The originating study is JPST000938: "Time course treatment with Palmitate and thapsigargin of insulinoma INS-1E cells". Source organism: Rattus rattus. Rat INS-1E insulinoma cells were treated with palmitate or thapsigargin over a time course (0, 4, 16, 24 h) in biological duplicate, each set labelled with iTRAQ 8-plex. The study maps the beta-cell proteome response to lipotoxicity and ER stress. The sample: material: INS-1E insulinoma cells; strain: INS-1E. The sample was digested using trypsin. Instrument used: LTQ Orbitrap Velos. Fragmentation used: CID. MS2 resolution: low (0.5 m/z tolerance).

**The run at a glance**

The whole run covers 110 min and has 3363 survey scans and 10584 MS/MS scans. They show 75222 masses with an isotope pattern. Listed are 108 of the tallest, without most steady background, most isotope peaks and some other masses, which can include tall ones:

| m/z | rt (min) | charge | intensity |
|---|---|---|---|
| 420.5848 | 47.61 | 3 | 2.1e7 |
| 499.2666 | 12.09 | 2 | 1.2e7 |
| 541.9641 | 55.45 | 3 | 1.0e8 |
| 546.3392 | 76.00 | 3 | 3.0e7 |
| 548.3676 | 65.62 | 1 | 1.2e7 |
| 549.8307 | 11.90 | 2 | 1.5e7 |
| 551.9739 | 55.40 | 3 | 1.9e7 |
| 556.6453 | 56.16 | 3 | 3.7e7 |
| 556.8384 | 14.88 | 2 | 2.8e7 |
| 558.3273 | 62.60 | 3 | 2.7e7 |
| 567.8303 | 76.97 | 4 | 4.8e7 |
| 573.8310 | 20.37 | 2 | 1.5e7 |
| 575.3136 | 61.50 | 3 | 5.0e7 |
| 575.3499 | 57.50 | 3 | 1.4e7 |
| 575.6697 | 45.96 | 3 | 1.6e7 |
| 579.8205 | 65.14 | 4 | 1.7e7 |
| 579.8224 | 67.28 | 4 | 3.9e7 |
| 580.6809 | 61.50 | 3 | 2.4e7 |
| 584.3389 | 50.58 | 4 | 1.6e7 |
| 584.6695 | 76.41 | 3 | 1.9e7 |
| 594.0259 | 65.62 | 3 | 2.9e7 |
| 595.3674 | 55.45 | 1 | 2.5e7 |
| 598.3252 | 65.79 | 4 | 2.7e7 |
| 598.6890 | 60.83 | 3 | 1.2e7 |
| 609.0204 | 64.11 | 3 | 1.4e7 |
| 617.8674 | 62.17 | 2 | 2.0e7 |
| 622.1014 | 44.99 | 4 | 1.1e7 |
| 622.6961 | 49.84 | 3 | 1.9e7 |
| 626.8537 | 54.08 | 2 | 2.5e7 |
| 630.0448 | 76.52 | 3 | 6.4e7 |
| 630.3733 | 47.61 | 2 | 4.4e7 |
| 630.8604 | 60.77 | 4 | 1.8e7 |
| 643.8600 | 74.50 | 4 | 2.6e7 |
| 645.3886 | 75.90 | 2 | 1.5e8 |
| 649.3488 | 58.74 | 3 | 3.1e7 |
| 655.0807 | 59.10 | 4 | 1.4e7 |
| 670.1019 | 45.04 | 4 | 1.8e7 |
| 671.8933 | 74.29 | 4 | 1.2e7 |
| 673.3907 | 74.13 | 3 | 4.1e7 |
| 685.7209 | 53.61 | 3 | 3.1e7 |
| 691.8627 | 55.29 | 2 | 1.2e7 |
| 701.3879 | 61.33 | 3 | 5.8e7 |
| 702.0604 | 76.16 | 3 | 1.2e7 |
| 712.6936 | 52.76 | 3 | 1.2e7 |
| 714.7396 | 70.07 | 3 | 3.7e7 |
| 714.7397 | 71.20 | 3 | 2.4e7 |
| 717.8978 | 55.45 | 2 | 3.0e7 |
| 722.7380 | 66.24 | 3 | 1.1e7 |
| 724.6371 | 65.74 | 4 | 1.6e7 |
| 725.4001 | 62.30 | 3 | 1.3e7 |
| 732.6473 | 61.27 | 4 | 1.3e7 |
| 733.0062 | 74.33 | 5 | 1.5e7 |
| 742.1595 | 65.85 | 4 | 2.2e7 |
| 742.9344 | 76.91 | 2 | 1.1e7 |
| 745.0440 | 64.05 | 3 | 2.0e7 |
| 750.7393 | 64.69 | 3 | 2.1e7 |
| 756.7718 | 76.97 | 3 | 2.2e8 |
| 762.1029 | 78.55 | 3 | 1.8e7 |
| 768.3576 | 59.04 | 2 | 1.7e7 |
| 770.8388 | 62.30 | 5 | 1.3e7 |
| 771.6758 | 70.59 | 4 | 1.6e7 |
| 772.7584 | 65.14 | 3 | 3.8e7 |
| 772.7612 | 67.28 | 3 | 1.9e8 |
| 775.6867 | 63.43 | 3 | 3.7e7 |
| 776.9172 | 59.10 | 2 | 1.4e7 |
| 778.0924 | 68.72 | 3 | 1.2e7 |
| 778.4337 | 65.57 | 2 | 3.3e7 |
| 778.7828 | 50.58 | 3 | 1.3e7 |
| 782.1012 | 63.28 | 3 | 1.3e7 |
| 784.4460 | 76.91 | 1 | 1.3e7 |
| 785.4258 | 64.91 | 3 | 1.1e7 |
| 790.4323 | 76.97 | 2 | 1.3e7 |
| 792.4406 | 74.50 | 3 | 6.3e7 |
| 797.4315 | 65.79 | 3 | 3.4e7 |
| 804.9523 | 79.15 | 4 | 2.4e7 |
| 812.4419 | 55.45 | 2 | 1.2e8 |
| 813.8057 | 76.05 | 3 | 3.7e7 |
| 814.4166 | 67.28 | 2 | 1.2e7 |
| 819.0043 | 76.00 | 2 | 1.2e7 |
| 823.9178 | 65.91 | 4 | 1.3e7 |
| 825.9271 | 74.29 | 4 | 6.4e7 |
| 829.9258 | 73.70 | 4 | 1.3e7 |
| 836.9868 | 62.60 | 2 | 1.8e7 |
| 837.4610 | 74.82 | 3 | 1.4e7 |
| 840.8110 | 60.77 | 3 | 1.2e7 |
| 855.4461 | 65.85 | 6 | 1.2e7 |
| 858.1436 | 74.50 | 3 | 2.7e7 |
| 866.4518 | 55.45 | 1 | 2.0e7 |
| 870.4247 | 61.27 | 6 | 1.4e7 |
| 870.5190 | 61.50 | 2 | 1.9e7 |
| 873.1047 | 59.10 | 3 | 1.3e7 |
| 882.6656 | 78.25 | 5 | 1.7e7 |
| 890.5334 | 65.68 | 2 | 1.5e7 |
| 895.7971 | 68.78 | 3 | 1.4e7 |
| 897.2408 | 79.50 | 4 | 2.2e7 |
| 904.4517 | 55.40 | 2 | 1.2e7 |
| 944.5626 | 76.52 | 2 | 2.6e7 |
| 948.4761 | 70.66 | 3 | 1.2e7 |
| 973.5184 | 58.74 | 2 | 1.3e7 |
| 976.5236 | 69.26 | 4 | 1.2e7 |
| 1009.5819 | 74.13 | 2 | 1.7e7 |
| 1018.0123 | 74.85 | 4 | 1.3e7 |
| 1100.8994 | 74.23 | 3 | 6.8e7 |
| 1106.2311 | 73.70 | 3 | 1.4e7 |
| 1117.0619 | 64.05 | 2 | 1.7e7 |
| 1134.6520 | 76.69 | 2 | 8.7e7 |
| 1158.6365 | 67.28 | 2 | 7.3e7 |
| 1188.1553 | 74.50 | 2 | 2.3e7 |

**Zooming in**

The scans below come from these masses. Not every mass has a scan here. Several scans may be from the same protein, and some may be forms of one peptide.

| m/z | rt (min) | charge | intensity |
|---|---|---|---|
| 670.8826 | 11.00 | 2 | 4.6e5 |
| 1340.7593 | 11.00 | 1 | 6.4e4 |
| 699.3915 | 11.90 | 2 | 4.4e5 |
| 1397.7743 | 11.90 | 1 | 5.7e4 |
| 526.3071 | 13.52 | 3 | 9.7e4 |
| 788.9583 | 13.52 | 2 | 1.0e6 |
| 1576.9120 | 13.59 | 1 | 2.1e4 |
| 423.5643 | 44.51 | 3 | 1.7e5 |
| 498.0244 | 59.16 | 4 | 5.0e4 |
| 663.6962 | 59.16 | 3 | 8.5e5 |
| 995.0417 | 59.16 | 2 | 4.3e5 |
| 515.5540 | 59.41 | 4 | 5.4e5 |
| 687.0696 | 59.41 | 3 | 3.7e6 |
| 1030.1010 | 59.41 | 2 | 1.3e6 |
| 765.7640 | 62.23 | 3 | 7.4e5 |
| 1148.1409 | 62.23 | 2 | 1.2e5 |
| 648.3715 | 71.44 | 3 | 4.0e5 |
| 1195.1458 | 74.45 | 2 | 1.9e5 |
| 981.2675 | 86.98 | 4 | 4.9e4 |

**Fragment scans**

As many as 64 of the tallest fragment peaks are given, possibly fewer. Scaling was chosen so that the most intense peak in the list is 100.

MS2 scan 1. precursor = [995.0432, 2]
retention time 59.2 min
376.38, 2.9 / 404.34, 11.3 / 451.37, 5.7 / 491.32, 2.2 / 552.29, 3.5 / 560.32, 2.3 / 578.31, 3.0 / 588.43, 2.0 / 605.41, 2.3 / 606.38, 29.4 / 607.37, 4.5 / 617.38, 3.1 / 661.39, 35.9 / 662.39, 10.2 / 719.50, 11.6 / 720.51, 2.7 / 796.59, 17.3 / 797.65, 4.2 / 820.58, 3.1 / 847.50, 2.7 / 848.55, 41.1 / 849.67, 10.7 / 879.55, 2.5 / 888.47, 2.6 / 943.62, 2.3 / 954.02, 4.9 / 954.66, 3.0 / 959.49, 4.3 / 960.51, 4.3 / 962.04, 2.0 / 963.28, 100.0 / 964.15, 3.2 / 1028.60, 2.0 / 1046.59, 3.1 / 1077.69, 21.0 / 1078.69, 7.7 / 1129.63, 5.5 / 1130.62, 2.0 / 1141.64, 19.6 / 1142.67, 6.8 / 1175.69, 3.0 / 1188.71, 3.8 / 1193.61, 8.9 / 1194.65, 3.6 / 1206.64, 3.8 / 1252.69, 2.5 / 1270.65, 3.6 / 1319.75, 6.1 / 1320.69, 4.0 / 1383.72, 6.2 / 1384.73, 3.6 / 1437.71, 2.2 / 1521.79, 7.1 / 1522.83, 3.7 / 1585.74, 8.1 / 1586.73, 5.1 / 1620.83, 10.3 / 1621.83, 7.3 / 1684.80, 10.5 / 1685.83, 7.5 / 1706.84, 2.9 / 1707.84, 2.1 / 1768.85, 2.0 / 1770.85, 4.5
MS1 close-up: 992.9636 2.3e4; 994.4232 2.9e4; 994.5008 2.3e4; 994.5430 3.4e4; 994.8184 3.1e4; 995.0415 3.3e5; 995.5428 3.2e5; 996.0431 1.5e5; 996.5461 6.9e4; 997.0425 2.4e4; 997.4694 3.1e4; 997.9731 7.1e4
Candidate: (itraq8)-VSDIEPTM(ox)PFTK(itraq8), 99%
From: Presequence protease, mitochondrial (Pitrm1, A0A0G2K6D5, Rattus norvegicus)
Explained peaks: 376.38: a1 | 404.34: b1 | 451.37: y1 | 491.32: b2 | 552.29: y2 | 578.31: a3 | 588.43: b3-H2O | 606.38: b3 | 607.37: b3+i | 719.50: b4 | 720.51: b4+i | 796.59: y4 | 797.65: y4+i | 820.58: a5 | 848.55: b5 | 849.67: b5+i | 943.62: y5 | 1028.60: b7-H2O | 1046.59: b7 | 1141.64: y7 | 1142.67: y7+i | 1175.69: b8-H2O | 1193.61: b8 | 1194.65: b8+i | 1252.69: y8-H2O | 1270.65: y8 | 1383.72: y9 | 1384.73: y9+i | 1437.71: b10 | 1521.79: b11-NH3 | 1522.83: b11-NH3+i | 1585.74: y11 | 1586.73: y11+i

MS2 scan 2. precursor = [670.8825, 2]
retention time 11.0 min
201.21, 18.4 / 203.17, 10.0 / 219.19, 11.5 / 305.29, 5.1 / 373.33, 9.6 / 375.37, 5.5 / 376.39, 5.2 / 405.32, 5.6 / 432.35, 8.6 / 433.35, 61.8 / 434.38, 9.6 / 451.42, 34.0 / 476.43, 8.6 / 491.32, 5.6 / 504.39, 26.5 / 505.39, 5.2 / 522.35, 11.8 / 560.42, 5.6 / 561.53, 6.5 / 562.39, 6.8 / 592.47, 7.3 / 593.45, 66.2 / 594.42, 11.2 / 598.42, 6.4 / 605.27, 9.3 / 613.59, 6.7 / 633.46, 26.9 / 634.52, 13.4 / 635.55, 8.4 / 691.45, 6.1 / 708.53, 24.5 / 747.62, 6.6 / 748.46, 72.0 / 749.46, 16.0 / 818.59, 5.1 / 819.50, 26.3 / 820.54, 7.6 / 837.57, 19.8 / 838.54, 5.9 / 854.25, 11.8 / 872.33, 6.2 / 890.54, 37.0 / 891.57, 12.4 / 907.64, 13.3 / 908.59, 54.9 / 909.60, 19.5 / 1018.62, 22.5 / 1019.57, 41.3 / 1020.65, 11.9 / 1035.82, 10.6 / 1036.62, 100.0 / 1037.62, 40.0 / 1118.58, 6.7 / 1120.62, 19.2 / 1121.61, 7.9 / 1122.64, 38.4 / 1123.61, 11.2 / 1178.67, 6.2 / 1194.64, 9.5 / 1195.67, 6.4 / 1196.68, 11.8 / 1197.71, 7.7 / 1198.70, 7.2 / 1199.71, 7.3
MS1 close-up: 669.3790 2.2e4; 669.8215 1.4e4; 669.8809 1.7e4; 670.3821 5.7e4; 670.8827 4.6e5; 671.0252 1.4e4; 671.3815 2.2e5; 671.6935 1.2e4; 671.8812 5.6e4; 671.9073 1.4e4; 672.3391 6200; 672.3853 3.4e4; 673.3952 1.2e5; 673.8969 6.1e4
Candidate: (itraq8)-QAEDAAK(itraq8), 95%
From: SUMO-activating enzyme subunit 2 (Uba2, B1WC32, Rattus norvegicus)
Explained peaks: 405.32: a1 | 433.35: b1 | 451.42: y1 | 476.43: a2 | 504.39: b2 | 522.35: y2 | 593.45: y3 | 594.42: y3+i | 633.46: b3 | 634.52: b3+i | 691.45: y4-NH3 | 708.53: y4 | 748.46: b4 | 749.46: b4+i | 819.50: b5 | 837.57: y5 | 838.54: y5+i | 890.54: b6 | 908.59: y6 | 909.60: y6+i

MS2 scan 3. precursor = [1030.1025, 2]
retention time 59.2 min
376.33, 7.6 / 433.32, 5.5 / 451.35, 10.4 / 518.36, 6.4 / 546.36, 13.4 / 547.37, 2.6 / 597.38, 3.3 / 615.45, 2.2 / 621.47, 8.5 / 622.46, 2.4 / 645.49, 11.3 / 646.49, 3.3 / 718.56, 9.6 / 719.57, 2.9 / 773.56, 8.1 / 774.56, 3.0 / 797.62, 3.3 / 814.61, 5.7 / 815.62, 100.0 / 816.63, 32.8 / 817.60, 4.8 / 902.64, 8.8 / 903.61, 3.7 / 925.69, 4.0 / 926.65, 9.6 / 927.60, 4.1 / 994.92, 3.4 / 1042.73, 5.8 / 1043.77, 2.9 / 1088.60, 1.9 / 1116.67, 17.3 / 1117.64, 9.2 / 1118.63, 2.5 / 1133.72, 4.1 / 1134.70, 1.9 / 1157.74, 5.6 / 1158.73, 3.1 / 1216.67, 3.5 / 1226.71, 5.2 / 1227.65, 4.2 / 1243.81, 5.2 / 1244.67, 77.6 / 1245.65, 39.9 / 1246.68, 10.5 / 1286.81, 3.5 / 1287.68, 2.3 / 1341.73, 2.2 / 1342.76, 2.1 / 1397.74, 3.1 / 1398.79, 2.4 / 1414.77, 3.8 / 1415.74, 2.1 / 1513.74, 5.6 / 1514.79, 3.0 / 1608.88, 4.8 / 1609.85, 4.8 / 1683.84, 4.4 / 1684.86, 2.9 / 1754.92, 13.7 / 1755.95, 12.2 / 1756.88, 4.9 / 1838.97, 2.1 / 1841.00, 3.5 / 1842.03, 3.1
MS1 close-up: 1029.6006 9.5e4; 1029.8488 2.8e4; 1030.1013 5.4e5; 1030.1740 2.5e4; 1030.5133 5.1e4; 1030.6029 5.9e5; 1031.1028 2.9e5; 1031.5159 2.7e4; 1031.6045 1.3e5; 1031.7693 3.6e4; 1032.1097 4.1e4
Candidate: (itraq8)-AGIVQEDVQPPGLK(itraq8), 99%
From: Small integral membrane protein 20 (Smim20, C0HLM6, Rattus norvegicus)
Explained peaks: 376.33: b1 | 451.35: y1 | 518.36: a3 | 546.36: b3 | 621.47: y3 | 622.46: y3+i | 645.49: b4 | 646.49: b4+i | 718.56: y4 | 719.57: y4+i | 773.56: b5 | 774.56: b5+i | 797.62: y5-H2O | 815.62: y5 | 816.63: y5+i | 902.64: b6 | 903.61: b6+i | 925.69: y6-H2O | 926.65: y6-NH3 | 927.60: y6-NH3+i | 1042.73: y7 | 1043.77: y7+i | 1088.60: a8 | 1116.67: b8 | 1117.64: b8+i | 1157.74: y8 | 1158.73: y8+i | 1216.67: a9 | 1226.71: b9-H2O | 1244.67: b9 | 1245.65: b9+i | 1286.81: y9 | 1287.68: y9+i | 1341.73: b10 | 1342.76: b10+i | 1397.74: y10-NH3 | 1398.79: y10-NH3+i | 1414.77: y10 | 1415.74: y10+i

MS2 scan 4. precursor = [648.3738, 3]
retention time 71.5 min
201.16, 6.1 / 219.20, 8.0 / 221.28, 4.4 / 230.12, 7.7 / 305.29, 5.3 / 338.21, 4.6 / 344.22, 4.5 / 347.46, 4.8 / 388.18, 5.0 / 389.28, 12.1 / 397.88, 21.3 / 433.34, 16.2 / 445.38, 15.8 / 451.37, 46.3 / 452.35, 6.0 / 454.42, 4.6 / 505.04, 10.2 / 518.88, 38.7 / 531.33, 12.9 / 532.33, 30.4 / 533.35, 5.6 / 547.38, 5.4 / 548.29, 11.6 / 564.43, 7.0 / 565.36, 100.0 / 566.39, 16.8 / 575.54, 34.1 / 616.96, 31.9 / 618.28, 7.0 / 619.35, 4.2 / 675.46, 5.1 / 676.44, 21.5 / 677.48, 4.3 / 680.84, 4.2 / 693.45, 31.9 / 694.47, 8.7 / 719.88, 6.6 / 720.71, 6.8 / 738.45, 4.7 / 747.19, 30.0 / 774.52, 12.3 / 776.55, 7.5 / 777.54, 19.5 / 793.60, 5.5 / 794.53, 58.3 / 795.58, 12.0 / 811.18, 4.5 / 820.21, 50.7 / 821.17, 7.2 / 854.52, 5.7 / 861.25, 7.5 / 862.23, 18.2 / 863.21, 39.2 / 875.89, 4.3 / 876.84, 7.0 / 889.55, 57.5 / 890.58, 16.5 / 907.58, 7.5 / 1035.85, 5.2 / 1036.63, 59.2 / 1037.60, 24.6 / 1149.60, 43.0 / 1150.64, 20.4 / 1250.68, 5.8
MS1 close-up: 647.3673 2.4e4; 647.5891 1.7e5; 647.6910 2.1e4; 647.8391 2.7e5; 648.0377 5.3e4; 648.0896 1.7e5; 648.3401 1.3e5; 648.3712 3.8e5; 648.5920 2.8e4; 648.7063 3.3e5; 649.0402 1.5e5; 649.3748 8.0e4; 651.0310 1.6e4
Candidate: (itraq8)-QVIEDFITQNK(itraq8), 99%
From: DnaJ homolog subfamily C member 16 (Dnajc16, Q5FVM7, Rattus norvegicus)
Explained peaks: 347.46: y3^2 | 397.88: y4^2 | 433.34: b1 | 445.38: b5^2 or y5-H2O^2 | 451.37: y1 | 452.35: y1+i | 454.42: y5^2 | 518.88: b6^2 | 532.33: b2 | 533.35: b2+i | 547.38: y2-H2O | 548.29: y2-NH3 | 565.36: y2 | 566.39: y2+i | 575.54: b7^2 | 616.96: b8-H2O^2 | 675.46: y3-H2O | 676.44: y3-NH3 | 677.48: y3-NH3+i | 693.45: y3 | 694.47: y3+i | 747.19: b10^2 or y10-H2O^2 | 774.52: b4 | 776.55: y4-H2O | 777.54: y4-NH3 | 794.53: y4 | 795.58: y4+i | 889.55: b5 | 890.58: b5+i | 907.58: y5 | 1036.63: b6 | 1037.60: b6+i | 1149.60: b7 | 1150.64: b7+i | 1250.68: b8

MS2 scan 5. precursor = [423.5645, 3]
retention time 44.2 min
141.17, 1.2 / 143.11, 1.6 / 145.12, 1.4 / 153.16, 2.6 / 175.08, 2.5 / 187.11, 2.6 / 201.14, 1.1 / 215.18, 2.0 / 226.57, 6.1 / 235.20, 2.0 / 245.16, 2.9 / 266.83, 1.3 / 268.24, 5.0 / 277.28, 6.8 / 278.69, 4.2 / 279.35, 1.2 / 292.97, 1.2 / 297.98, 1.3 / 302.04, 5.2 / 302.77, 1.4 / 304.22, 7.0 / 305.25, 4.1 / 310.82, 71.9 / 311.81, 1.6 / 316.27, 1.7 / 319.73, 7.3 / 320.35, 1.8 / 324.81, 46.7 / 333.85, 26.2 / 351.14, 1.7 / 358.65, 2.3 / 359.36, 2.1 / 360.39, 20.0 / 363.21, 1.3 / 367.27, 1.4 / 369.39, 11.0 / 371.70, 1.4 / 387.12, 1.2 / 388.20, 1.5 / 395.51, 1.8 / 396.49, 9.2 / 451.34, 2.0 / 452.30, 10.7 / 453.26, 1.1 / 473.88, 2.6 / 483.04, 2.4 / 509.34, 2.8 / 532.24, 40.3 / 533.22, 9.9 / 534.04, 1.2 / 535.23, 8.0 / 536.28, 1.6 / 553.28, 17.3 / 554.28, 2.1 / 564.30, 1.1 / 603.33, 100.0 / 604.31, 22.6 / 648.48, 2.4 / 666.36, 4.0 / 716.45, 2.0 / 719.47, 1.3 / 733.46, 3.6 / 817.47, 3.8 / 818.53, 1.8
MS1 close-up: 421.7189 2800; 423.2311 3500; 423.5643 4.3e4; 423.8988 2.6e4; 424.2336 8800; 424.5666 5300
Candidate: (itraq8)-M(ox)TLADIER, 99%
From: Electrogenic aspartate/glutamate antiporter SLC25A13, mitochondrial (Slc25a13, F1LZW6, Rattus norvegicus)
Explained peaks: 175.08: y1 | 304.22: y2 | 333.85: b3^2 | 358.65: y6^2 | 360.39: b4-H2O^2 | 369.39: b4^2 | 452.30: b1 | 453.26: b1+i | 532.24: y4 | 533.22: y4+i | 535.23: b2-H2O | 536.28: b2-H2O+i | 553.28: b2 | 554.28: b2+i | 603.33: y5 | 604.31: y5+i | 648.48: b3-H2O | 666.36: b3 | 716.45: y6 | 817.47: y7 | 818.53: y7+i

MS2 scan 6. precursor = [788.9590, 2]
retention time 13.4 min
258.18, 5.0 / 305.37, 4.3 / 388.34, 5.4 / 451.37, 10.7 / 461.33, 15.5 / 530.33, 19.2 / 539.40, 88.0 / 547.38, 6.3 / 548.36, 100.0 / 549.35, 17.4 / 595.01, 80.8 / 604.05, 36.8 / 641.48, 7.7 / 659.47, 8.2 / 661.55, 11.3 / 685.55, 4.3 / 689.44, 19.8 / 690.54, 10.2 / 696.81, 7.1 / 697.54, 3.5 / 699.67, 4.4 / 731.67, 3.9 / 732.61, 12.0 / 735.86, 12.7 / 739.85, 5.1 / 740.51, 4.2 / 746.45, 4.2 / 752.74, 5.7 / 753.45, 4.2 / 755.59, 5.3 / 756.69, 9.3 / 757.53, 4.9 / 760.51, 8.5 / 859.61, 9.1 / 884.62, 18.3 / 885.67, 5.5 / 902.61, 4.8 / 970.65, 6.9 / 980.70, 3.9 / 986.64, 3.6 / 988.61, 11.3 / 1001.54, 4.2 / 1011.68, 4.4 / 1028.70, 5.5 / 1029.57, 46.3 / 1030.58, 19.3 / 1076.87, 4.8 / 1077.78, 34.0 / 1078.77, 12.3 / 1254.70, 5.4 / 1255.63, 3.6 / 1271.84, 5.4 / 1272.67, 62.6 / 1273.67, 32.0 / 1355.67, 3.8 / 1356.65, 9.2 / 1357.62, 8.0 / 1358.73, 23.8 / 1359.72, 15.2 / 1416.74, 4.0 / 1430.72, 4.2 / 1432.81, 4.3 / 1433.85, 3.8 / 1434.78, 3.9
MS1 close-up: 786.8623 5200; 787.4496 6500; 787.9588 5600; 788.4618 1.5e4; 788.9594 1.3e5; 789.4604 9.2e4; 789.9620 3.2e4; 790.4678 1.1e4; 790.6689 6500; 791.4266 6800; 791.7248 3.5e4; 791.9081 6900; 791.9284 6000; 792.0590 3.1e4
Candidate: (ac)-AAADEPK(itraq8)PK(itraq8), 99%
From: Adenosine kinase (Adk, Q64640, Rattus norvegicus)
Explained peaks: 451.37: y1 | 530.33: y2-H2O | 539.40: y4^2 | 548.36: y2 | 549.35: y2+i | 595.01: y5-H2O^2 | 604.05: y5^2 | 661.55: y6^2 | 732.61: y8^2 | 980.70: y3 | 1001.54: a7 | 1011.68: b7-H2O | 1029.57: b7 | 1030.58: b7+i | 1077.78: y4 | 1078.77: y4+i

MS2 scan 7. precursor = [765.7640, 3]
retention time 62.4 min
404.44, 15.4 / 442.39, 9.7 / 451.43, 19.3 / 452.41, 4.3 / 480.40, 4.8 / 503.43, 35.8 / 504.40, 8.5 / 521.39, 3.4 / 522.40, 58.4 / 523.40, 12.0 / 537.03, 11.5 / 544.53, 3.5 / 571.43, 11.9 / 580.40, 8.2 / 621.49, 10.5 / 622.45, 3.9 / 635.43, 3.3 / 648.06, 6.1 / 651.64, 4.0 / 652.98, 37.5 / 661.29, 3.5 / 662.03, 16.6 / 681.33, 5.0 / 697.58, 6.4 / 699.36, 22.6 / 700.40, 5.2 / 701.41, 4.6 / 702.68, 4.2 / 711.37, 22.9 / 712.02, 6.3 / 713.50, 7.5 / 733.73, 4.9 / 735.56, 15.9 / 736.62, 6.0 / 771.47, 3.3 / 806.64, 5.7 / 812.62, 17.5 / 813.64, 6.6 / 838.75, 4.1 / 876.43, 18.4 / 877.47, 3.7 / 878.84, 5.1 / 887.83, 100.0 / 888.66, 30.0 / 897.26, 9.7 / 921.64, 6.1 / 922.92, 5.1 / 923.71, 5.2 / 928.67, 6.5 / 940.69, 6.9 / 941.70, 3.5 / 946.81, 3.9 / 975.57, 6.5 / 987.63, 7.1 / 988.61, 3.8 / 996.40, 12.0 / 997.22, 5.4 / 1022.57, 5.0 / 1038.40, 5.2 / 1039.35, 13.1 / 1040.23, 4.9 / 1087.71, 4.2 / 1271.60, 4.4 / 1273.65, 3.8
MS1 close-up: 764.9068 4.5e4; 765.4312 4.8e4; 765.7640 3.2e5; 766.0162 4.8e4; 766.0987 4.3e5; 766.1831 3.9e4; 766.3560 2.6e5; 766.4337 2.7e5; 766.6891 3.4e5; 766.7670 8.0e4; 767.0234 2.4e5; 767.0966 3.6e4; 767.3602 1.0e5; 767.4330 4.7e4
Candidate: (itraq8)-VVPLVQM(ox)GETDANVAK(itraq8), 99%
From: Metabolism of cobalamin associated B (Mmab, A0ABK0L5G5, Rattus norvegicus)
Explained peaks: 404.44: b1 | 451.43: y1 | 452.41: y1+i | 503.43: b2 | 522.40: y2 | 523.40: y2+i | 621.49: y3 | 622.45: y3+i | 713.50: b4 | 735.56: y4 | 736.62: y4+i | 806.64: y5 | 812.62: b5 | 813.64: b5+i | 887.83: b14^2 | 897.26: y14^2 | 921.64: y6 | 940.69: b6 | 941.70: b6+i | 946.81: y15^2 | 1022.57: y7 | 1087.71: b7

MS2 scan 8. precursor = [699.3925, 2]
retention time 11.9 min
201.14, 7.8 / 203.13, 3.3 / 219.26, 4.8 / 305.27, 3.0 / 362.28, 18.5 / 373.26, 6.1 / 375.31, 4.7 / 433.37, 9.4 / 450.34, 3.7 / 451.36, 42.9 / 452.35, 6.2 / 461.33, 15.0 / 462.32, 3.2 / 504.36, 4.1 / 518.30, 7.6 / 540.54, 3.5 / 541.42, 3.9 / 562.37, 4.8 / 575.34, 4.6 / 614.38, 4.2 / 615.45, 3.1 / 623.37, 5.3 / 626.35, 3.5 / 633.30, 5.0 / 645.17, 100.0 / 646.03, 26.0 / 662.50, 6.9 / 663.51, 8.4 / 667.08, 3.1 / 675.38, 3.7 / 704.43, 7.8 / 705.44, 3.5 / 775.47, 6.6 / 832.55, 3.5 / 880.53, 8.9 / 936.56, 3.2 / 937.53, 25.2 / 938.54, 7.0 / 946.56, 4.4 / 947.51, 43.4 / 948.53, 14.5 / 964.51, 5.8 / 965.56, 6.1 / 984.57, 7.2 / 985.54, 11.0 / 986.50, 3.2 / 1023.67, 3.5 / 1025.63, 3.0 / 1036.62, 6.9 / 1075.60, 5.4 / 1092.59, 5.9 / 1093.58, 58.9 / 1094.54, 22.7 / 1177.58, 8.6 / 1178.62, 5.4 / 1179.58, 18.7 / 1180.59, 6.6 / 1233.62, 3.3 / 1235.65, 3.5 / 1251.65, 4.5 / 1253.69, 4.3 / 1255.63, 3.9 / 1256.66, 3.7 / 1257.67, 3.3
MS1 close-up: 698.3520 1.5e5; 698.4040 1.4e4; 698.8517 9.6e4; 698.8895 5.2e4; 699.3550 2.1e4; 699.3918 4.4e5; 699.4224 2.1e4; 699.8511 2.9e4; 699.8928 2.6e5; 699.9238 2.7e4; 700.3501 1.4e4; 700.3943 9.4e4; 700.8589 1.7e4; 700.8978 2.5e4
Candidate: (itraq8)-GVGGEAGDK(itraq8), 99%
From: C2 calcium-dependent domain containing 4C (C2cd4c, A0ABK0LDH7, Rattus norvegicus)
Explained peaks: 362.28: b1 | 433.37: a2 or y1-H2O | 451.36: y1 | 452.35: y1+i | 461.33: b2 | 462.32: b2+i | 518.30: b3 | 575.34: b4 | 623.37: y3 | 704.43: b5 | 705.44: b5+i | 775.47: b6 | 832.55: b7 | 880.53: y6 | 937.53: y7 | 938.54: y7+i | 947.51: b8 | 948.53: b8+i | 1036.62: y8

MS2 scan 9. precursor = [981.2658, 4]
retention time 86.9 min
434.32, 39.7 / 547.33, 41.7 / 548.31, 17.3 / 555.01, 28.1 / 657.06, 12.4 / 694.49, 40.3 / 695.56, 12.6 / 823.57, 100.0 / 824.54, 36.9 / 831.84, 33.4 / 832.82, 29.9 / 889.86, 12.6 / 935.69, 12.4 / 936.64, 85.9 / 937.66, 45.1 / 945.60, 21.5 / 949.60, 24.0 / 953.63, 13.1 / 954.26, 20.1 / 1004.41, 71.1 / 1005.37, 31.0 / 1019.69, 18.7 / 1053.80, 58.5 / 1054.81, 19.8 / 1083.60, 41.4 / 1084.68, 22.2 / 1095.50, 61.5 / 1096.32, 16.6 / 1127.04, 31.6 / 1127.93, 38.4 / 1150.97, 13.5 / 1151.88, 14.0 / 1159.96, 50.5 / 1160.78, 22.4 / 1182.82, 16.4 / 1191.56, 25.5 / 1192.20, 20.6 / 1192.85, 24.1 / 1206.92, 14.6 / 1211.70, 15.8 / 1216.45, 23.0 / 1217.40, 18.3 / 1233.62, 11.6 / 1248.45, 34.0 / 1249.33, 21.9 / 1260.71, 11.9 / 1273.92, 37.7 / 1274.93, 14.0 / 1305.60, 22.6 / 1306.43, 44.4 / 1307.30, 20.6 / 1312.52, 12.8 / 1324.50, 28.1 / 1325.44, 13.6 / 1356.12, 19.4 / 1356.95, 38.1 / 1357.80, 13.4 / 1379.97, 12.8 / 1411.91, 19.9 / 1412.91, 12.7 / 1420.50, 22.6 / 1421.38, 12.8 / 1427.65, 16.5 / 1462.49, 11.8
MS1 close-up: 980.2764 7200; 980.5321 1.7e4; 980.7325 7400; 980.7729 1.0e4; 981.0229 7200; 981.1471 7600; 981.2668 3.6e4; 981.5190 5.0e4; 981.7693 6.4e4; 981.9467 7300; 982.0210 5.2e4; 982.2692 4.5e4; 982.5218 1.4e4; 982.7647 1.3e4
Candidate: (itraq8)-EIFELM(ox)QTDLEM(ox)VTEDLAQK(itraq8)VNRPYLR, 99%
From: Ankyrin repeat and IBR domain-containing protein 1 (Ankib1, D4A731, Rattus norvegicus)
Explained peaks: 434.32: b1 | 547.33: b2 | 657.06: b8^2 | 694.49: b3 | 695.56: b3+i | 823.57: b4 | 824.54: b4+i | 936.64: b5 | 937.66: b5+i | 949.60: b13-H2O^2 | 953.63: y13^2 | 1004.41: y14^2 | 1053.80: y15^2 | 1083.60: b6 | 1084.68: b6+i | 1127.04: y16^2 | 1182.82: y17-H2O^2 | 1191.56: y17^2 | 1211.70: b7 | 1248.45: y18^2 | 1420.50: y21^2 | 1427.65: b9

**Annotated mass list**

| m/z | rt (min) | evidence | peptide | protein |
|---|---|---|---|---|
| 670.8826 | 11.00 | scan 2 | (itraq8)-QAEDAAK(itraq8) | Uba2 |
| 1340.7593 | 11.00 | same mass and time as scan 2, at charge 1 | (itraq8)-QAEDAAK(itraq8) | Uba2 |
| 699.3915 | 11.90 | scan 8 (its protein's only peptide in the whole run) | (itraq8)-GVGGEAGDK(itraq8) | C2cd4c (rests on one peptide) |
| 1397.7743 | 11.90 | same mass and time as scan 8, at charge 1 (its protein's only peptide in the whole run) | (itraq8)-GVGGEAGDK(itraq8) | C2cd4c (rests on one peptide) |
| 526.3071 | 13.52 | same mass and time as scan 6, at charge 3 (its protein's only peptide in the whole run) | (ac)-AAADEPK(itraq8)PK(itraq8) | Adk (rests on one peptide) |
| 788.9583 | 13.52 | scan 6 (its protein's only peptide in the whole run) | (ac)-AAADEPK(itraq8)PK(itraq8) | Adk (rests on one peptide) |
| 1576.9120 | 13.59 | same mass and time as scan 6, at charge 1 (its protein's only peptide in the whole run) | (ac)-AAADEPK(itraq8)PK(itraq8) | Adk (rests on one peptide) |
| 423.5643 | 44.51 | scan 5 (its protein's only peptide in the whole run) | (itraq8)-M(ox)TLADIER | Slc25a13 (rests on one peptide) |
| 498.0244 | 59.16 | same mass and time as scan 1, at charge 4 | (itraq8)-VSDIEPTM(ox)PFTK(itraq8) | Pitrm1 |
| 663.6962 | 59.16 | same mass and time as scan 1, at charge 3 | (itraq8)-VSDIEPTM(ox)PFTK(itraq8) | Pitrm1 |
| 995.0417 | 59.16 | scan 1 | (itraq8)-VSDIEPTM(ox)PFTK(itraq8) | Pitrm1 |
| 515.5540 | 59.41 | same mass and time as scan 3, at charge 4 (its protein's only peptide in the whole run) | (itraq8)-AGIVQEDVQPPGLK(itraq8) | Smim20 (rests on one peptide) |
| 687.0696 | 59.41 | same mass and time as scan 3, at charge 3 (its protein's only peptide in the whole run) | (itraq8)-AGIVQEDVQPPGLK(itraq8) | Smim20 (rests on one peptide) |
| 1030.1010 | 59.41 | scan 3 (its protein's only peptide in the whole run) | (itraq8)-AGIVQEDVQPPGLK(itraq8) | Smim20 (rests on one peptide) |
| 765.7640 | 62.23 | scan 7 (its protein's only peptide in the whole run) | (itraq8)-VVPLVQM(ox)GETDANVAK(itraq8) | Mmab (rests on one peptide) |
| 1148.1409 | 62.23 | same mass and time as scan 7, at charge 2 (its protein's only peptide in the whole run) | (itraq8)-VVPLVQM(ox)GETDANVAK(itraq8) | Mmab (rests on one peptide) |
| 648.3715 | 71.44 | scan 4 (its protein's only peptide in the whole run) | (itraq8)-QVIEDFITQNK(itraq8) | Dnajc16 (rests on one peptide) |
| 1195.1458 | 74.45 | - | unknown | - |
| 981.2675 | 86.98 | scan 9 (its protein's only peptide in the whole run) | (itraq8)-EIFELM(ox)QTDLEM(ox)VTEDLAQK(itraq8)VNRPYLR | Ankib1 (rests on one peptide) |